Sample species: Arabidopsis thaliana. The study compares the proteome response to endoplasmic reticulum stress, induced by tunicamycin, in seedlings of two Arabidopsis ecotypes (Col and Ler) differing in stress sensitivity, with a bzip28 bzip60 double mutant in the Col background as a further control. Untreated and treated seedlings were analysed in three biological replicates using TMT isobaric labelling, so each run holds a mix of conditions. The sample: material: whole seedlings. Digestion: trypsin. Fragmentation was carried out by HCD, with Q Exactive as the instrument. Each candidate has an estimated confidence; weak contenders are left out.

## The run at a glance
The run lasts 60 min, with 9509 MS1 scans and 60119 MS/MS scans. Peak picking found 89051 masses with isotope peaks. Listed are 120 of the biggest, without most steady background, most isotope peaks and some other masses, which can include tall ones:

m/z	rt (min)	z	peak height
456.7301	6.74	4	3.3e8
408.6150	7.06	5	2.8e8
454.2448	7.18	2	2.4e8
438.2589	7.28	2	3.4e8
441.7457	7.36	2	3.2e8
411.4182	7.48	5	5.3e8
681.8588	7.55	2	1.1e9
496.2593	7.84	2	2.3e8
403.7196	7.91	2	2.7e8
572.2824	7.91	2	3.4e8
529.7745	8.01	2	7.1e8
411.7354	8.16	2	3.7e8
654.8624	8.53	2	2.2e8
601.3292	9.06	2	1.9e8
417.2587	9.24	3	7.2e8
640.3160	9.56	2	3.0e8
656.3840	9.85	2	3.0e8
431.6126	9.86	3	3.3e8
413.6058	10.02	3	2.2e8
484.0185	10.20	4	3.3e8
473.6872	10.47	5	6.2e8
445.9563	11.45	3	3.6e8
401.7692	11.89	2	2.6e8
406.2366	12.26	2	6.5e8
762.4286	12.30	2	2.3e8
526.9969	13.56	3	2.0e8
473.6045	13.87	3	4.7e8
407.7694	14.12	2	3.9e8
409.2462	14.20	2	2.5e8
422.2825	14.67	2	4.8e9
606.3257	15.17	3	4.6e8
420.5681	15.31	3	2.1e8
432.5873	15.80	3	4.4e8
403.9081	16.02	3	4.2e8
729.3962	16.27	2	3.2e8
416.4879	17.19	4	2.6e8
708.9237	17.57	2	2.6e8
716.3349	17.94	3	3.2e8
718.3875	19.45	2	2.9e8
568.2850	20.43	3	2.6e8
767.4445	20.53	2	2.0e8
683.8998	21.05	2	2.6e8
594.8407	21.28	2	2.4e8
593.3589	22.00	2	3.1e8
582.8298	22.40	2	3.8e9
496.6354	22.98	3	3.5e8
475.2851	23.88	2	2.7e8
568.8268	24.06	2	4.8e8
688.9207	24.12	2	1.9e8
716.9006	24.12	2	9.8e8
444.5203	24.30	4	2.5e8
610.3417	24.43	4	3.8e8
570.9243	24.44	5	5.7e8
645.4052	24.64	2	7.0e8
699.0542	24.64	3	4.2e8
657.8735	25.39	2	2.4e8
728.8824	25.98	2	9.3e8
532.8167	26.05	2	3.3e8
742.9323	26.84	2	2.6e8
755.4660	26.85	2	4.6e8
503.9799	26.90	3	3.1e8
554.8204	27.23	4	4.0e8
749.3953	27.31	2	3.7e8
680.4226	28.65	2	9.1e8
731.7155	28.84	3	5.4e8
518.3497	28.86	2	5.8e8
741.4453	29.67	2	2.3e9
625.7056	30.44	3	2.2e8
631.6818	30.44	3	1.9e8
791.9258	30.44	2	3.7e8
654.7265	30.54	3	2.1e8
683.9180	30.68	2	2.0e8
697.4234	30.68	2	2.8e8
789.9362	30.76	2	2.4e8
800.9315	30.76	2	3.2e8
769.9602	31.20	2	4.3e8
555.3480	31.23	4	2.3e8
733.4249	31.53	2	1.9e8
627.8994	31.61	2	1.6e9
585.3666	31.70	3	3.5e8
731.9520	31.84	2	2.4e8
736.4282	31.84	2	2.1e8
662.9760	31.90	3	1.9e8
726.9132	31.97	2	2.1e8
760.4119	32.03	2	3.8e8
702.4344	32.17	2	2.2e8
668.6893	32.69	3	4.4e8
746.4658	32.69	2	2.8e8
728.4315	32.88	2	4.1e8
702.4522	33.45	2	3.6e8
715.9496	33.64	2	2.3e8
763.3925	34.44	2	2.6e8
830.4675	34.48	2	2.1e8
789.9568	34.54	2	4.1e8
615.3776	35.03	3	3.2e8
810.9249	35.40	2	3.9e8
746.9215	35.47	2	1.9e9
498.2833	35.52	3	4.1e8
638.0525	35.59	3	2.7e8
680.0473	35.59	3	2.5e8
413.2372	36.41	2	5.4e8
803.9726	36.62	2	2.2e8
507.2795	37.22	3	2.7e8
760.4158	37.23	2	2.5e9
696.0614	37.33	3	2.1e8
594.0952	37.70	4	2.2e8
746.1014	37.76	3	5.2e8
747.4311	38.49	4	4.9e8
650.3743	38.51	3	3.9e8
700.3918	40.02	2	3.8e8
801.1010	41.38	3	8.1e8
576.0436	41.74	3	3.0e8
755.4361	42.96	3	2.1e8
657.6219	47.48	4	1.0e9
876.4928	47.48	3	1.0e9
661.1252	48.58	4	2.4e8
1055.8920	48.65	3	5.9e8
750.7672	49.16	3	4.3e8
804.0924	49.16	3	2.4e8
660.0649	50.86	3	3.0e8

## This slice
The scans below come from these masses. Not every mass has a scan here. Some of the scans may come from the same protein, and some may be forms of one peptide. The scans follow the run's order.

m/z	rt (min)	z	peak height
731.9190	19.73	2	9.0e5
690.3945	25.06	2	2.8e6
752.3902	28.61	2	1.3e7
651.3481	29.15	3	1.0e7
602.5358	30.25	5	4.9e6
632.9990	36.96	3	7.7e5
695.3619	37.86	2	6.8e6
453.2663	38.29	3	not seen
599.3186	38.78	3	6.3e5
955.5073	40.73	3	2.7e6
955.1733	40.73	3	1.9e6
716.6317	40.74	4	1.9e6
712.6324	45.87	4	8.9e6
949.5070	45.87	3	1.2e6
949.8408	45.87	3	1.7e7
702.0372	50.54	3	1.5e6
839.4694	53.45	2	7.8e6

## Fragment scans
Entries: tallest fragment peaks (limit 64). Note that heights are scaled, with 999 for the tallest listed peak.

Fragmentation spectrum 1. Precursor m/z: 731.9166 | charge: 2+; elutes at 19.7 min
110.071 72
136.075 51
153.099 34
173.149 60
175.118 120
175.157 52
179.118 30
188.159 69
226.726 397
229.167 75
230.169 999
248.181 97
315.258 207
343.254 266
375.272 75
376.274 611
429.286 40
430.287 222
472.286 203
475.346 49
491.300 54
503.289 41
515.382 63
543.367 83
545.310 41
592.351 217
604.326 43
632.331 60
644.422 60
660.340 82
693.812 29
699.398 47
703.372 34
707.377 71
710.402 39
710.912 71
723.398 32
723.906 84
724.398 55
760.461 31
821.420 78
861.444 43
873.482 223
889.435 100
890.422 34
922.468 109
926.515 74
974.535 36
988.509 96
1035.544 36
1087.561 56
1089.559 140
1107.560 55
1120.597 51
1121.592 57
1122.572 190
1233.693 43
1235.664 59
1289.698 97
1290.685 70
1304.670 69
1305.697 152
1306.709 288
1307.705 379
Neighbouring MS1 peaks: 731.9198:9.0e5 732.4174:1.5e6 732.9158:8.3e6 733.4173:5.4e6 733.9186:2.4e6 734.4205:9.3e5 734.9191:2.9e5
Fragment ions:
mz,ion
376.27,y1 +K(tmt)
475.35,y2 +V
760.46,y5 +GEV
1120.60,y8 +C(cam)EA
343.25,b1 +(tmt)-L
503.29,b2 +C(cam)
632.33,b3 +E
703.37,b4 +A
889.44,b6 +GE
988.51,b7 +V
1087.56,b8 +V
472.29,y7-17^2
315.26,a1
604.33,a3
861.44,a6
723.40,p-17^2
230.17,intact tag
1121.59,y8 isotope
Sequences that fit:
1. (tmt)-LC(cam)EAGEVVK(tmt) | 99%
Probable second peptide in the scan: (tmt)-LSLTNDTDK(tmt) [z=2] - b2 430.29, y2 491.30, b3 543.37, y3 592.35, b4 644.42, y4 707.38, y5 821.42, b6 873.48, y6 922.47, b7 974.54, y7 1035.54, b8 1089.56

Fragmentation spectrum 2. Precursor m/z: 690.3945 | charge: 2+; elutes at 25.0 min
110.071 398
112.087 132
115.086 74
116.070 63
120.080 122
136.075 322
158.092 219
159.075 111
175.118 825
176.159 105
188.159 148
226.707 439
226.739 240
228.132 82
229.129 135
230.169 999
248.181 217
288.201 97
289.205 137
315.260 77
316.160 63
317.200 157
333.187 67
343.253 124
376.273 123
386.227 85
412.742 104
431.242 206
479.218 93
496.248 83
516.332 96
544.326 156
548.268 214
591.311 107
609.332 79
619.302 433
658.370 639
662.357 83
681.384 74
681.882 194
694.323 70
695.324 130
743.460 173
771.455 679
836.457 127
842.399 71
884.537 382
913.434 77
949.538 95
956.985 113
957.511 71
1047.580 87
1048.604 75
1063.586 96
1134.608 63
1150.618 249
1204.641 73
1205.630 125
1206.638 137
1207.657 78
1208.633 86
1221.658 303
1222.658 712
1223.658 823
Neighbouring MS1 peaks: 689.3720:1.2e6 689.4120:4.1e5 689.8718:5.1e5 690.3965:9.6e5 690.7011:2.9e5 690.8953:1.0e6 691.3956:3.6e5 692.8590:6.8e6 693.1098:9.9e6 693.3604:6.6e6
Fragment ions:
mz,ion
175.12,y1 +R
333.19,y3 +SA
496.25,y4 +Y
609.33,y5 +L
836.46,y7 +NL
949.54,y8 +L
1063.59,y9 +N
317.20,b1 +(tmt)-S
431.24,b2 +N
544.33,b3 +L
658.37,b4 +N
771.46,b5 +L
884.54,b6 +L
158.09,y1-17
229.13,y2-17
316.16,y3-17
479.22,y4-17
289.21,a1
516.33,a3
743.46,a5
681.38,p-18^2
681.88,p-17^2
159.08,internal SA
228.13,internal NL
112.09,Imm-R-17
136.08,Imm-Y
230.17,intact tag
Sequences that fit:
1. (tmt)-SNLNLLYSAR | 99%

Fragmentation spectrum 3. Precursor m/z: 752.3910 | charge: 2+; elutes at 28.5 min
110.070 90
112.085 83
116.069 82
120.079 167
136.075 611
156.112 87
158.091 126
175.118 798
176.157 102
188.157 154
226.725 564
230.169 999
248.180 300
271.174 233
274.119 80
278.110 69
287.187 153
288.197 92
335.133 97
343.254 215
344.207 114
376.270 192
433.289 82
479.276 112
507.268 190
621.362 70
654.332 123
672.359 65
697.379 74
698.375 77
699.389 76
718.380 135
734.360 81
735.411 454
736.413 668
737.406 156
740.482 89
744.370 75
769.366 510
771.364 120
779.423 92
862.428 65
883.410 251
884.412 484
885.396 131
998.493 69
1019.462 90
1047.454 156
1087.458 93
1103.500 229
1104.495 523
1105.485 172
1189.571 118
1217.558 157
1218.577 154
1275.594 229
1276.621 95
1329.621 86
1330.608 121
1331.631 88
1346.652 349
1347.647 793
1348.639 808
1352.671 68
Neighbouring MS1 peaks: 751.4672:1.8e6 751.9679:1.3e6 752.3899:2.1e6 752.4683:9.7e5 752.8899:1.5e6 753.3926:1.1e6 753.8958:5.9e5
Fragment ions:
mz,ion
175.12,y1 +R
288.20,y2 +I
621.36,y5 +YGI
735.41,y6 +N
1217.56,y10
287.19,b1 +(tmt)-G
344.21,b2 +G
507.27,b3 +Y
654.33,b4 +F
769.37,b5 +D
883.41,b6 +N
1103.50,b8 +YG
1329.62,b10 +II
158.09,y1-17
271.17,y2-17
718.38,y6-17
479.28,a3
335.13,internal NYG
112.09,Imm-R-17
120.08,Imm-F
136.08,Imm-Y
230.17,intact tag
1218.58,y10 isotope
1330.61,b10 isotope
1331.63,b10 2nd isotope
Sequences that fit:
1. (tmt)-GGYFDNYGIIR | 99%

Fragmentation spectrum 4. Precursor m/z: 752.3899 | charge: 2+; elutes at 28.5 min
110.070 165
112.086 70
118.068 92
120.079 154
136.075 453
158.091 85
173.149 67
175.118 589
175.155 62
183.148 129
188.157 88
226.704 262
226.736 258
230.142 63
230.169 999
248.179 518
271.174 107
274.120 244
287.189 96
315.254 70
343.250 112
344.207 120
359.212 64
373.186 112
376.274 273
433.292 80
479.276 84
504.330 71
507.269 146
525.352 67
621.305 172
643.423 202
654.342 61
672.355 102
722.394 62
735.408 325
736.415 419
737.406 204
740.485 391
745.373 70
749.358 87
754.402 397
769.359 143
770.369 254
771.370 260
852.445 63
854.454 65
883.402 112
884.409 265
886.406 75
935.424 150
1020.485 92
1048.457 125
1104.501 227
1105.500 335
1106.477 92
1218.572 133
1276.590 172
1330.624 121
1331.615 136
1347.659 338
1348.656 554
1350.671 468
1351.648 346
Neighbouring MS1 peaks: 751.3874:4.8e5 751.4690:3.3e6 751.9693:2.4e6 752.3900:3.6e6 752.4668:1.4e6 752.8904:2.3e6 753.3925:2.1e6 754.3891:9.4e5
Same precursor as scan 3 and at about the same time. Recurring here: scan 3's b1, b2, b3, b4, b5, b6, y1 and y6.
Fragment ions:
mz,ion
175.12,y1 +R
735.41,y6
287.19,b1 +(tmt)-G
344.21,b2 +G
507.27,b3 +Y
654.34,b4 +F
769.36,b5 +D
883.40,b6 +N
158.09,y1-17
271.17,y2-17
479.28,a3
112.09,Imm-R-17
120.08,Imm-F
136.08,Imm-Y
230.17,intact tag
Sequences that fit:
1. (tmt)-GGYFDNYGIIR | 99%

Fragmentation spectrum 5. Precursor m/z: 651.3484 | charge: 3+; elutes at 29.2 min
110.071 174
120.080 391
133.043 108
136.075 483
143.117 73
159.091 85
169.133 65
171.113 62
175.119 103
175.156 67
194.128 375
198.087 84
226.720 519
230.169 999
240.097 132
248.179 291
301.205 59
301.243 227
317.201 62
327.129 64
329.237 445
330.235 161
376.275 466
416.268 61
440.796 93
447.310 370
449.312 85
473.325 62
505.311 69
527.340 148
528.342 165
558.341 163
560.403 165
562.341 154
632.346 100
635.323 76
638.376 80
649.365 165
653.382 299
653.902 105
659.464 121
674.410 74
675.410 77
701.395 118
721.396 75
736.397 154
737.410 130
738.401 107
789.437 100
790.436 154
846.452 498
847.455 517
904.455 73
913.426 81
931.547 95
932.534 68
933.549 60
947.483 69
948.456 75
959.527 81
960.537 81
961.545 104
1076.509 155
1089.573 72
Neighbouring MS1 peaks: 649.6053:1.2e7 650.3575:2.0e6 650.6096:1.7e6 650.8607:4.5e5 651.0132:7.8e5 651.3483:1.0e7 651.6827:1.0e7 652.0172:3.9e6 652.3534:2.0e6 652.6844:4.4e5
Fragment ions:
mz,ion
376.28,y1 +K(tmt)
447.31,y2 +A
562.34,y3 +D
649.37,y4 +S
736.40,y5 +S
329.24,b1 +(tmt)-V
527.34,b3 +PT
674.41,b4 +F
789.44,b5 +D
846.45,b6 +G
959.53,b7 +L
632.35,y4-17
847.46,y6-17
1089.57,y8-17
301.24,a1
931.55,a7
120.08,Imm-F
230.17,intact tag
330.24,b1 isotope
737.41,y5 isotope
738.40,y5 2nd isotope
960.54,b7 isotope
Sequences that fit:
1. (tmt)-VPTFDGLEQSSDAK(tmt) | 99%

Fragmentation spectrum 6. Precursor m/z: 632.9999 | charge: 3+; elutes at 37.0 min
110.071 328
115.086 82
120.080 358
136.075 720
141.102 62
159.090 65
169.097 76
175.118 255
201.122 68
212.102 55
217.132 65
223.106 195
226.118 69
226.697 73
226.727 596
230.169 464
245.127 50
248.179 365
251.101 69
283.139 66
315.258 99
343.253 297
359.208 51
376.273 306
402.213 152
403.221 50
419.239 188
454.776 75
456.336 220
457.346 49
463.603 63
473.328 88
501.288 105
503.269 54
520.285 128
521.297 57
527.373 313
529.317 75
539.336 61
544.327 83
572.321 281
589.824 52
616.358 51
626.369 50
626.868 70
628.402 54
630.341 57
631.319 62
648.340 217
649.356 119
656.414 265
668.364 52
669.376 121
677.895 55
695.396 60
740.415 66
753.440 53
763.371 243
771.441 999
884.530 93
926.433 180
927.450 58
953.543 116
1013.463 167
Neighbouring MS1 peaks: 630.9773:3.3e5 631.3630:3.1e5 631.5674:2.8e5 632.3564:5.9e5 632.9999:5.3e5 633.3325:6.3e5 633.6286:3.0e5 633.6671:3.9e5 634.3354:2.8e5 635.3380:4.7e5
Fragment ions:
mz,ion
175.12,y1 +R
419.24,y3 +PF
520.29,y4 +T
648.34,y5 +Q
763.37,y6 +D
926.43,y7 +Y
1013.46,y8 +S
343.25,b1 +(tmt)-I
456.34,b2 +L
527.37,b3 +A
656.41,b4 +E
771.44,b5 +D
884.53,b6 +L
402.21,y3-17
631.32,y5-17
953.54,b7-18
315.26,a1
201.12,internal LS
217.13,internal PF-28
223.11,internal SY-28
245.13,internal PF
251.10,internal SY
120.08,Imm-F
136.08,Imm-Y
230.17,intact tag
403.22,y3-17 isotope
457.35,b2 isotope
521.30,y4 isotope
927.45,y7 isotope
Sequences that fit:
1. (tmt)-ILAEDLSYDQTPFR | 99%

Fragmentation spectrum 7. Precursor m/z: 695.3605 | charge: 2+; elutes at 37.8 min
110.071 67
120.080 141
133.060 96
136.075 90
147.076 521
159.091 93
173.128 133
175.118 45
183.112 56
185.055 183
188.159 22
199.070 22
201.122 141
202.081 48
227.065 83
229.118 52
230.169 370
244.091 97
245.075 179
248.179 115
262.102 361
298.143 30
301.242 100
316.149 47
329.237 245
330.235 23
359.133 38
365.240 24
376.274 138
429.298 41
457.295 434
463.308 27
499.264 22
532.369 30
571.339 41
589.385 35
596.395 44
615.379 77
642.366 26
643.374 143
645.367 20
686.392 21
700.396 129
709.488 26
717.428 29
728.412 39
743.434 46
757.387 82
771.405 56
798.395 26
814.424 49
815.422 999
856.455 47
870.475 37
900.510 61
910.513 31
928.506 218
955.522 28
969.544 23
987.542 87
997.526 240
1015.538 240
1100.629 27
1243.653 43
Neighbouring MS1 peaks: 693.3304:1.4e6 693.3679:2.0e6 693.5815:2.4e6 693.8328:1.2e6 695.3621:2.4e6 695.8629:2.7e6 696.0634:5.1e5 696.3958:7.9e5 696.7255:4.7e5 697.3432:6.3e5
Fragment ions:
mz,ion
147.08,y1 +Q
262.10,y2 +D
329.24,b1 +(tmt)-V
457.30,b2 +Q
643.37,b3 +W
700.40,b4 +G
815.42,b5 +D
928.51,b6 +L
1015.54,b7 +S
1243.65,b9 +LD
244.09,y2-18
245.08,y2-17
798.40,b5-17
997.53,b7-18
301.24,a1
429.30,a2
615.38,a3
900.51,a6
987.54,a7
173.13,internal LS-28
183.11,internal LS-18
201.12,internal LS
229.12,internal DL
298.14,internal DLS-18
316.15,internal DLS
359.13,internal WGD
159.09,Imm-W
230.17,intact tag
330.24,b1 isotope
Sequences that fit:
1. (tmt)-VQWGDLSLDQ | 99%
Probable second peptide in the scan: (tmt)-DSPLDVVVINDTGGVK(tmt) [z=3] - y1 376.27, y3 532.37, y4 589.39, b4 642.37, b5 757.39, b6 856.46, b7 955.52

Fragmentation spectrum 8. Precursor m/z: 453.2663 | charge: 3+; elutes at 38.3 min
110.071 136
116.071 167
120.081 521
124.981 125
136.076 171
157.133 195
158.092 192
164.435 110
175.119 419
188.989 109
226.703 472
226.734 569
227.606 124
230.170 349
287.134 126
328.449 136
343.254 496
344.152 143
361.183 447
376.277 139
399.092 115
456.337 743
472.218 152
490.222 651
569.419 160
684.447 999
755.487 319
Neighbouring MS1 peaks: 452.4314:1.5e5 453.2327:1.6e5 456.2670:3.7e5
Fragment ions:
mz,ion
175.12,y1 +R
361.18,y3 +GE
490.22,y4 +E
343.25,b1 +(tmt)-L
456.34,b2 +L
569.42,b3 +L
684.45,b4 +D
755.49,b5 +A
158.09,y1-17
287.13,y2-17
344.15,y3-17
472.22,y4-18
230.17,intact tag
Sequences that fit:
1. (tmt)-LLLDAIEGER | 99%

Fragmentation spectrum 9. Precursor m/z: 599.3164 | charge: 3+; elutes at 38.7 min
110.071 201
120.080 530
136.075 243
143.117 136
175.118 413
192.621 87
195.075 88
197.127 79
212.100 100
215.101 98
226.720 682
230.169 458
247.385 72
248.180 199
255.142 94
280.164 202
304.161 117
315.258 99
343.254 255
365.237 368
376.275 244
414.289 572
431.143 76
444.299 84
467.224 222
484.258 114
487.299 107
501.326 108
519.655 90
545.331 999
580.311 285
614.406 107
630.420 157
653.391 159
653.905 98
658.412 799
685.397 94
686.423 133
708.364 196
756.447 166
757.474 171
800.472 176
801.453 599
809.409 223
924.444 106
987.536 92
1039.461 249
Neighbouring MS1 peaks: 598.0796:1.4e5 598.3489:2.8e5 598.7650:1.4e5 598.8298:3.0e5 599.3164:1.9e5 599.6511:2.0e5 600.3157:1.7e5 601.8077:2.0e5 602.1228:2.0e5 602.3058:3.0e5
Fragment ions:
mz,ion
175.12,y1 +R
304.16,y2 +E
467.22,y3 +Y
580.31,y4 +L
708.36,y5 +Q
809.41,y6 +T
924.44,y7 +D
1039.46,y8 +D
343.25,b1 +(tmt)-I
414.29,b2 +A
545.33,b3 +M
658.41,b4 +L
757.47,b5 +V
987.54,b7 +DD
315.26,a1
630.42,a4
215.10,internal VD
136.08,Imm-Y
230.17,intact tag
Sequences that fit:
1. (tmt)-IAMLVDDTQLYER | 99%

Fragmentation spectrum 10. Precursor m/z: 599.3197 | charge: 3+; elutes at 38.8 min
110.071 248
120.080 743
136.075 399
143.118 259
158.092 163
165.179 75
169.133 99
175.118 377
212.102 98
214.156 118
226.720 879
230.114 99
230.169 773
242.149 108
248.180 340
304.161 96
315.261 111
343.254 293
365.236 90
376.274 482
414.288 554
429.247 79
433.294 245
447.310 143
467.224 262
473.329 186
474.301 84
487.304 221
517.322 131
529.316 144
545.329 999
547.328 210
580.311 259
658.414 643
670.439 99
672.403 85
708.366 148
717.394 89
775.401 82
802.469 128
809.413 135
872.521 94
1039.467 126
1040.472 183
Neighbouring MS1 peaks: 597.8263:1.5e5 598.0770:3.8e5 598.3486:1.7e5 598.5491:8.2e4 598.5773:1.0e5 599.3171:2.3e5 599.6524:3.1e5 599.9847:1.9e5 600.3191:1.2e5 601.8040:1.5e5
The same precursor as scan 9 and at about the same time. Shared peaks include scan 9's b4, y1, y2, y3, y4, y5, y6 and y8.
Fragment ions:
mz,ion
175.12,y1 +R
304.16,y2 +E
467.22,y3 +Y
580.31,y4 +L
708.37,y5 +Q
809.41,y6 +T
1039.47,y8 +DD
343.25,b1 +(tmt)-I
414.29,b2 +A
545.33,b3 +M
658.41,b4 +L
158.09,y1-17
315.26,a1
212.10,internal TQ-18
214.16,internal QL-28
230.11,internal TQ
242.15,internal QL
136.08,Imm-Y
230.17,intact tag
Sequences that fit:
1. (tmt)-IAMLVDDTQLYER | 99%

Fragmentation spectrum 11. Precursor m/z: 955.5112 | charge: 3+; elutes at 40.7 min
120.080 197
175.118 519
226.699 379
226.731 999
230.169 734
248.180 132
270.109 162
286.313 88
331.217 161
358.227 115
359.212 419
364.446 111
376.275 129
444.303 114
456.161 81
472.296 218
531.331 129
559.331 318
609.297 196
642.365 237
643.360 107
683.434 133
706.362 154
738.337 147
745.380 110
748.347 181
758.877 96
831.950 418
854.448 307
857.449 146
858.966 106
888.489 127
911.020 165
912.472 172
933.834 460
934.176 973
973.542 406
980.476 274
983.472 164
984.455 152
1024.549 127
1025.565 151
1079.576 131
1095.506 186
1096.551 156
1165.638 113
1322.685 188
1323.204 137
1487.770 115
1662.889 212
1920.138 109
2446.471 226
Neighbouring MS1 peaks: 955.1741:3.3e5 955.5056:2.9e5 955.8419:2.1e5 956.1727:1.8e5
Fragment ions:
mz,ion
175.12,y1 +R
609.30,y5
738.34,y6 +E
980.48,y8 +IE
1095.51,y9 +D
1662.89,y12 +PLK(tmt)
831.95,y12^2
888.49,y13^2 +L
973.54,y15^2 +GL
1079.58,y17^2 +PN(deam)
359.21,b1 +(tmt)-E
472.30,b2 +I
559.33,b3 +S
706.36,b4 +M(ox)
642.37,b4-64
854.45,b6-64
1024.55,b8-64
331.22,a1
444.30,a2
531.33,a3
933.83,p-64^3
270.11,internal PN(deam)G
683.43,internal PLK(tmt)D
230.17,intact tag
643.36,b4-64 isotope
934.18,p-64^3 isotope
1025.57,b8-64 isotope
Sequences that fit:
1. (tmt)-EISM(ox)PN(deam)GLLPLK(tmt)DIEEVGYDR with an M+1 precursor | 80%
2. (tmt)-EISM(ox)PNGLLPLK(tmt)DIEEVGYDR with an M+2 precursor | 5%

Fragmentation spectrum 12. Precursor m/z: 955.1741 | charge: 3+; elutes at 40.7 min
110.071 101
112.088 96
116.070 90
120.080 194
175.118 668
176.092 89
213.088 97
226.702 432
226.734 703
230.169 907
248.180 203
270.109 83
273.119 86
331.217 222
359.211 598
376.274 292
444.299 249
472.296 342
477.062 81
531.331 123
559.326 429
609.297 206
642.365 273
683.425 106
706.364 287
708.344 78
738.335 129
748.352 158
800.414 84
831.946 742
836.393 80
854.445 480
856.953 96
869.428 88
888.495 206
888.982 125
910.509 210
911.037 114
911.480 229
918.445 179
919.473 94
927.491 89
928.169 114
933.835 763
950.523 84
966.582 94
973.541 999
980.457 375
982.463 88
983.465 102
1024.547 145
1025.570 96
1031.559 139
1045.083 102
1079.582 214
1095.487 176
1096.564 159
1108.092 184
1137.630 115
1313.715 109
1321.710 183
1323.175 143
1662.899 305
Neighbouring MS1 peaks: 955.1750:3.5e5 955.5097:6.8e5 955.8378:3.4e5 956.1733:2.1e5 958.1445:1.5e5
Fragment ions:
mz,ion
175.12,y1 +R
609.30,y5
738.34,y6 +E
980.46,y8 +IE
1095.49,y9 +D
1662.90,y12 +PLK(tmt)
831.95,y12^2
888.50,y13^2 +L
973.54,y15^2 +GL
1079.58,y17^2 +PN(deam)
359.21,b1 +(tmt)-E
472.30,b2 +I
559.33,b3 +S
706.36,b4 +M(ox)
918.45,b6 +PN(deam)
273.12,y2-17
642.37,b4-64
854.45,b6-64
1024.55,b8-64
1137.63,b9-64
331.22,a1
444.30,a2
531.33,a3
933.84,p-64^3
213.09,internal PN(deam)
270.11,internal PN(deam)G
683.43,internal PLK(tmt)D
112.09,Imm-R-17
230.17,intact tag
888.98,y13^2 isotope
Sequences that fit:
1. (tmt)-EISM(ox)PN(deam)GLLPLK(tmt)DIEEVGYDR | 90%

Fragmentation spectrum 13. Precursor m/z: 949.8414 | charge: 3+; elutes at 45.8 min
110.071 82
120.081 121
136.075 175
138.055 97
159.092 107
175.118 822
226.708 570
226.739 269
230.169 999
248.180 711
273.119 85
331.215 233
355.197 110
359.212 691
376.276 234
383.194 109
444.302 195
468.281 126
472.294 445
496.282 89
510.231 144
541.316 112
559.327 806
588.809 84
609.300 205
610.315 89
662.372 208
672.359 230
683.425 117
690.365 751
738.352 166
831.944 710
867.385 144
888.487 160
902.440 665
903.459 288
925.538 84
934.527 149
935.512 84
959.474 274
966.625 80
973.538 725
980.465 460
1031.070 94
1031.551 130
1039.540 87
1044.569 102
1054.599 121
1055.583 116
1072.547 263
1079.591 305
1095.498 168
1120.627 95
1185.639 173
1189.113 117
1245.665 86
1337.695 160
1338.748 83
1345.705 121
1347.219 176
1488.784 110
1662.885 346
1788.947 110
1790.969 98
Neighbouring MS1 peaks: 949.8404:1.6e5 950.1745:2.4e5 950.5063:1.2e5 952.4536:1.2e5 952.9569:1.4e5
Relative to scan 12, this peptide measures about 16.00 Da lighter. Recurring here: that scan's y6, y8, y9, y12, y12^2, y13^2, y15^2 and y17^2. Moved by the same mass: that scan's b4 to 690.37, b6 to 902.44.
Fragment ions:
mz,ion
175.12,y1 +R
510.23,y4 +GYD
609.30,y5 +V
738.35,y6 +E
867.39,y7 +E
980.47,y8 +I
1095.50,y9 +D
1662.89,y12 +PLK(tmt)
831.94,y12^2
888.49,y13^2 +L
973.54,y15^2 +GL
1031.07,y16^2 +N(deam)
1079.59,y17^2 +P
359.21,b1 +(tmt)-E
472.29,b2 +I
559.33,b3 +S
690.37,b4 +M
902.44,b6 +PN(deam)
959.47,b7 +G
1072.55,b8 +L
1185.64,b9 +L
934.53,b13^2
1055.58,b15^2 +IE
273.12,y2-17
541.32,b3-18
672.36,b4-18
925.54,b13-18^2
331.22,a1
444.30,a2
662.37,a4
1044.57,a8
383.19,internal PN(deam)GL
496.28,internal PN(deam)GLL
683.43,internal PLK(tmt)D
136.08,Imm-Y
230.17,intact tag
Sequences that fit:
1. (tmt)-EISMPN(deam)GLLPLK(tmt)DIEEVGYDR | 99%

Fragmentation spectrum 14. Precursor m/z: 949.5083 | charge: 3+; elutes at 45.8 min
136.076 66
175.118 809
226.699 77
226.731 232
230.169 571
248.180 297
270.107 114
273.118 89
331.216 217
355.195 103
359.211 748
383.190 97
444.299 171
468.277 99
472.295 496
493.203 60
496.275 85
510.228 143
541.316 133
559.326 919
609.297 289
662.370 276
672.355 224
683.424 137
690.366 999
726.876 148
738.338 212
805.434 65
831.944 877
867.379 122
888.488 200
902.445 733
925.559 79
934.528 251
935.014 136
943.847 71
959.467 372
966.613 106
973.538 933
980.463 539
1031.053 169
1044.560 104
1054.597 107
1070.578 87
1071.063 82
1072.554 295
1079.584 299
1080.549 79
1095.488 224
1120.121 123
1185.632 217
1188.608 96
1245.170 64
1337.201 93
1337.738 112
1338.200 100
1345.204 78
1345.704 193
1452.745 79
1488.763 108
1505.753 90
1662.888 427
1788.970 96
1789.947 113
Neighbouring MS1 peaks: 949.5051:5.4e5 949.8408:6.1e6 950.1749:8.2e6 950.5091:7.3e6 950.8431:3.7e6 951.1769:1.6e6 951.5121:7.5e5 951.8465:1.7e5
Compared with scan 13, this peptide measures about 1.00 Da lighter. Shared peaks include that scan's y6, y7, y8, y9, y12, y12^2, y13^2 and y15^2.
Fragment ions:
mz,ion
175.12,y1 +R
510.23,y4 +GYD
609.30,y5 +V
738.34,y6 +E
867.38,y7 +E
980.46,y8 +I
1095.49,y9 +D
1452.75,y10 +K(tmt)
726.88,y10^2
1662.89,y12 +PL
831.94,y12^2
888.49,y13^2 +L
973.54,y15^2 +GL
359.21,b1 +(tmt)-E
472.30,b2 +I
559.33,b3 +S
690.37,b4 +M
273.12,y2-17
493.20,y4-17
1070.58,y17-17^2
541.32,b3-18
672.36,b4-18
331.22,a1
444.30,a2
662.37,a4
683.42,internal PLK(tmt)D
925.56,internal PLK(tmt)DIE
136.08,Imm-Y
230.17,intact tag
1071.06,y17-17^2 isotope
Sequences that fit:
1. (tmt)-EISMPNGLLPLK(tmt)DIEEVGYDR | 90%

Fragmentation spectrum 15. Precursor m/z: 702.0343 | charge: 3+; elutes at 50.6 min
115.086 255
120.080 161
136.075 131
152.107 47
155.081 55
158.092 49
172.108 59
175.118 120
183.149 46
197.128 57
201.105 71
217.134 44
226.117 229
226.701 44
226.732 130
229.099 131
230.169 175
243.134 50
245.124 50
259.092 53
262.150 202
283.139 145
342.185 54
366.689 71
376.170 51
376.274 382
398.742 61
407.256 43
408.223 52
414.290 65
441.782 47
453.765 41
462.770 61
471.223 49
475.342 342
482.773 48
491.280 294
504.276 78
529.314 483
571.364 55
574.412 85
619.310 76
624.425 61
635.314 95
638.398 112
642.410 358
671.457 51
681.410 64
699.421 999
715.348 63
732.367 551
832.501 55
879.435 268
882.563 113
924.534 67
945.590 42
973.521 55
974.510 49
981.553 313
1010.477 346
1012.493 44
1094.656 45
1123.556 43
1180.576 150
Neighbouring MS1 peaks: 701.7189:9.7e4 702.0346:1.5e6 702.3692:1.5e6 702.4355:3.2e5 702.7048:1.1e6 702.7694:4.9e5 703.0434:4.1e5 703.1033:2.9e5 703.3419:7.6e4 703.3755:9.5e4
Fragment ions:
mz,ion
175.12,y1 +R
262.15,y2 +S
504.28,y4 +IE
635.31,y5 +M
732.37,y6 +P
366.69,y6^2
879.44,y7 +F
1010.48,y8 +M
1123.56,y9 +I
1180.58,y10 +G
414.29,b2 +(tmt)-AL
529.31,b3 +D
699.42,b5 +LG
924.53,b7 +PQ
981.55,b8 +G
158.09,y1-17
245.12,y2-17
715.35,y6-17
681.41,b5-18
155.08,internal GP
201.11,internal PM-28
226.12,internal PQ
229.10,internal PM
243.13,internal IE
283.14,internal GPQ
342.19,internal PMI
376.17,internal MFP
471.22,internal PMIE
120.08,Imm-F
230.17,intact tag
Sequences that fit:
1. (tmt)-ALDLGPQGIMFPMIESR | 90%

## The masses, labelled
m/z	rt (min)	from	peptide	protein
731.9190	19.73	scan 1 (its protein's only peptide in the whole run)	(tmt)-LC(cam)EAGEVVK(tmt)	F12P19.7 (rests on one peptide)
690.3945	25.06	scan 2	(tmt)-SNLNLLYSAR	G6PD3 (or a close relative)
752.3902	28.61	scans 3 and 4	(tmt)-GGYFDNYGIIR	G6PD3 (or a close relative)
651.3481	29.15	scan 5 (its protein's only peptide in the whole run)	(tmt)-VPTFDGLEQSSDAK(tmt)	PSAT2 (rests on one peptide)
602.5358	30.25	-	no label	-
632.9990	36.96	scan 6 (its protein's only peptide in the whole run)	(tmt)-ILAEDLSYDQTPFR	At3g06270 (rests on one peptide)
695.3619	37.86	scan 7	(tmt)-VQWGDLSLDQ	G6PD3
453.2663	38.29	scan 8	(tmt)-LLLDAIEGER	G6PD3 (or a close relative)
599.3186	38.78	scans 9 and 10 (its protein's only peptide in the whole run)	(tmt)-IAMLVDDTQLYER	hypothetical protein (A0A384L9K6) (rests on one peptide)
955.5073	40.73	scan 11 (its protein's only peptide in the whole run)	(tmt)-EISM(ox)PN(deam)GLLPLK(tmt)DIEEVGYDR with an M+1 precursor (uncertain)	hypothetical protein (A0A5S9TFP6) (rests on one peptide)
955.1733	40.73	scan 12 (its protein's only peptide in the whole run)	(tmt)-EISM(ox)PN(deam)GLLPLK(tmt)DIEEVGYDR	hypothetical protein (A0A5S9TFP6) (rests on one peptide)
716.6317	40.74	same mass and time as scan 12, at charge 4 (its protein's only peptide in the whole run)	(tmt)-EISM(ox)PN(deam)GLLPLK(tmt)DIEEVGYDR	hypothetical protein (A0A5S9TFP6) (rests on one peptide)
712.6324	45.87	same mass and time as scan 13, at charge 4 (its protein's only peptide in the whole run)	(tmt)-EISMPN(deam)GLLPLK(tmt)DIEEVGYDR	hypothetical protein (A0A5S9TFP6) (rests on one peptide)
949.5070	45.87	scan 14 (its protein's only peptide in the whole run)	(tmt)-EISMPNGLLPLK(tmt)DIEEVGYDR	hypothetical protein (A0A5S9TFP6) (rests on one peptide)
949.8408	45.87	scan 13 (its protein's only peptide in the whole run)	(tmt)-EISMPN(deam)GLLPLK(tmt)DIEEVGYDR	hypothetical protein (A0A5S9TFP6) (rests on one peptide)
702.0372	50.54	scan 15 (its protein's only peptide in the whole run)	(tmt)-ALDLGPQGIMFPMIESR	HpcH/HpaI aldolase/citrate lyase domain-containing protein (A0A178USY2) (rests on one peptide)
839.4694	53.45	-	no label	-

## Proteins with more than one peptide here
- Scans 2, 3, 4, 7 and 8: 4 peptides of Glucose-6-phosphate 1-dehydrogenase 3, chloroplastic (G6PD3, Q8L743). These scans cover residues 332-342, 508-517, 529-538 and 590-599 of its 599 residues. 3 of the peptides could also come from a close relative.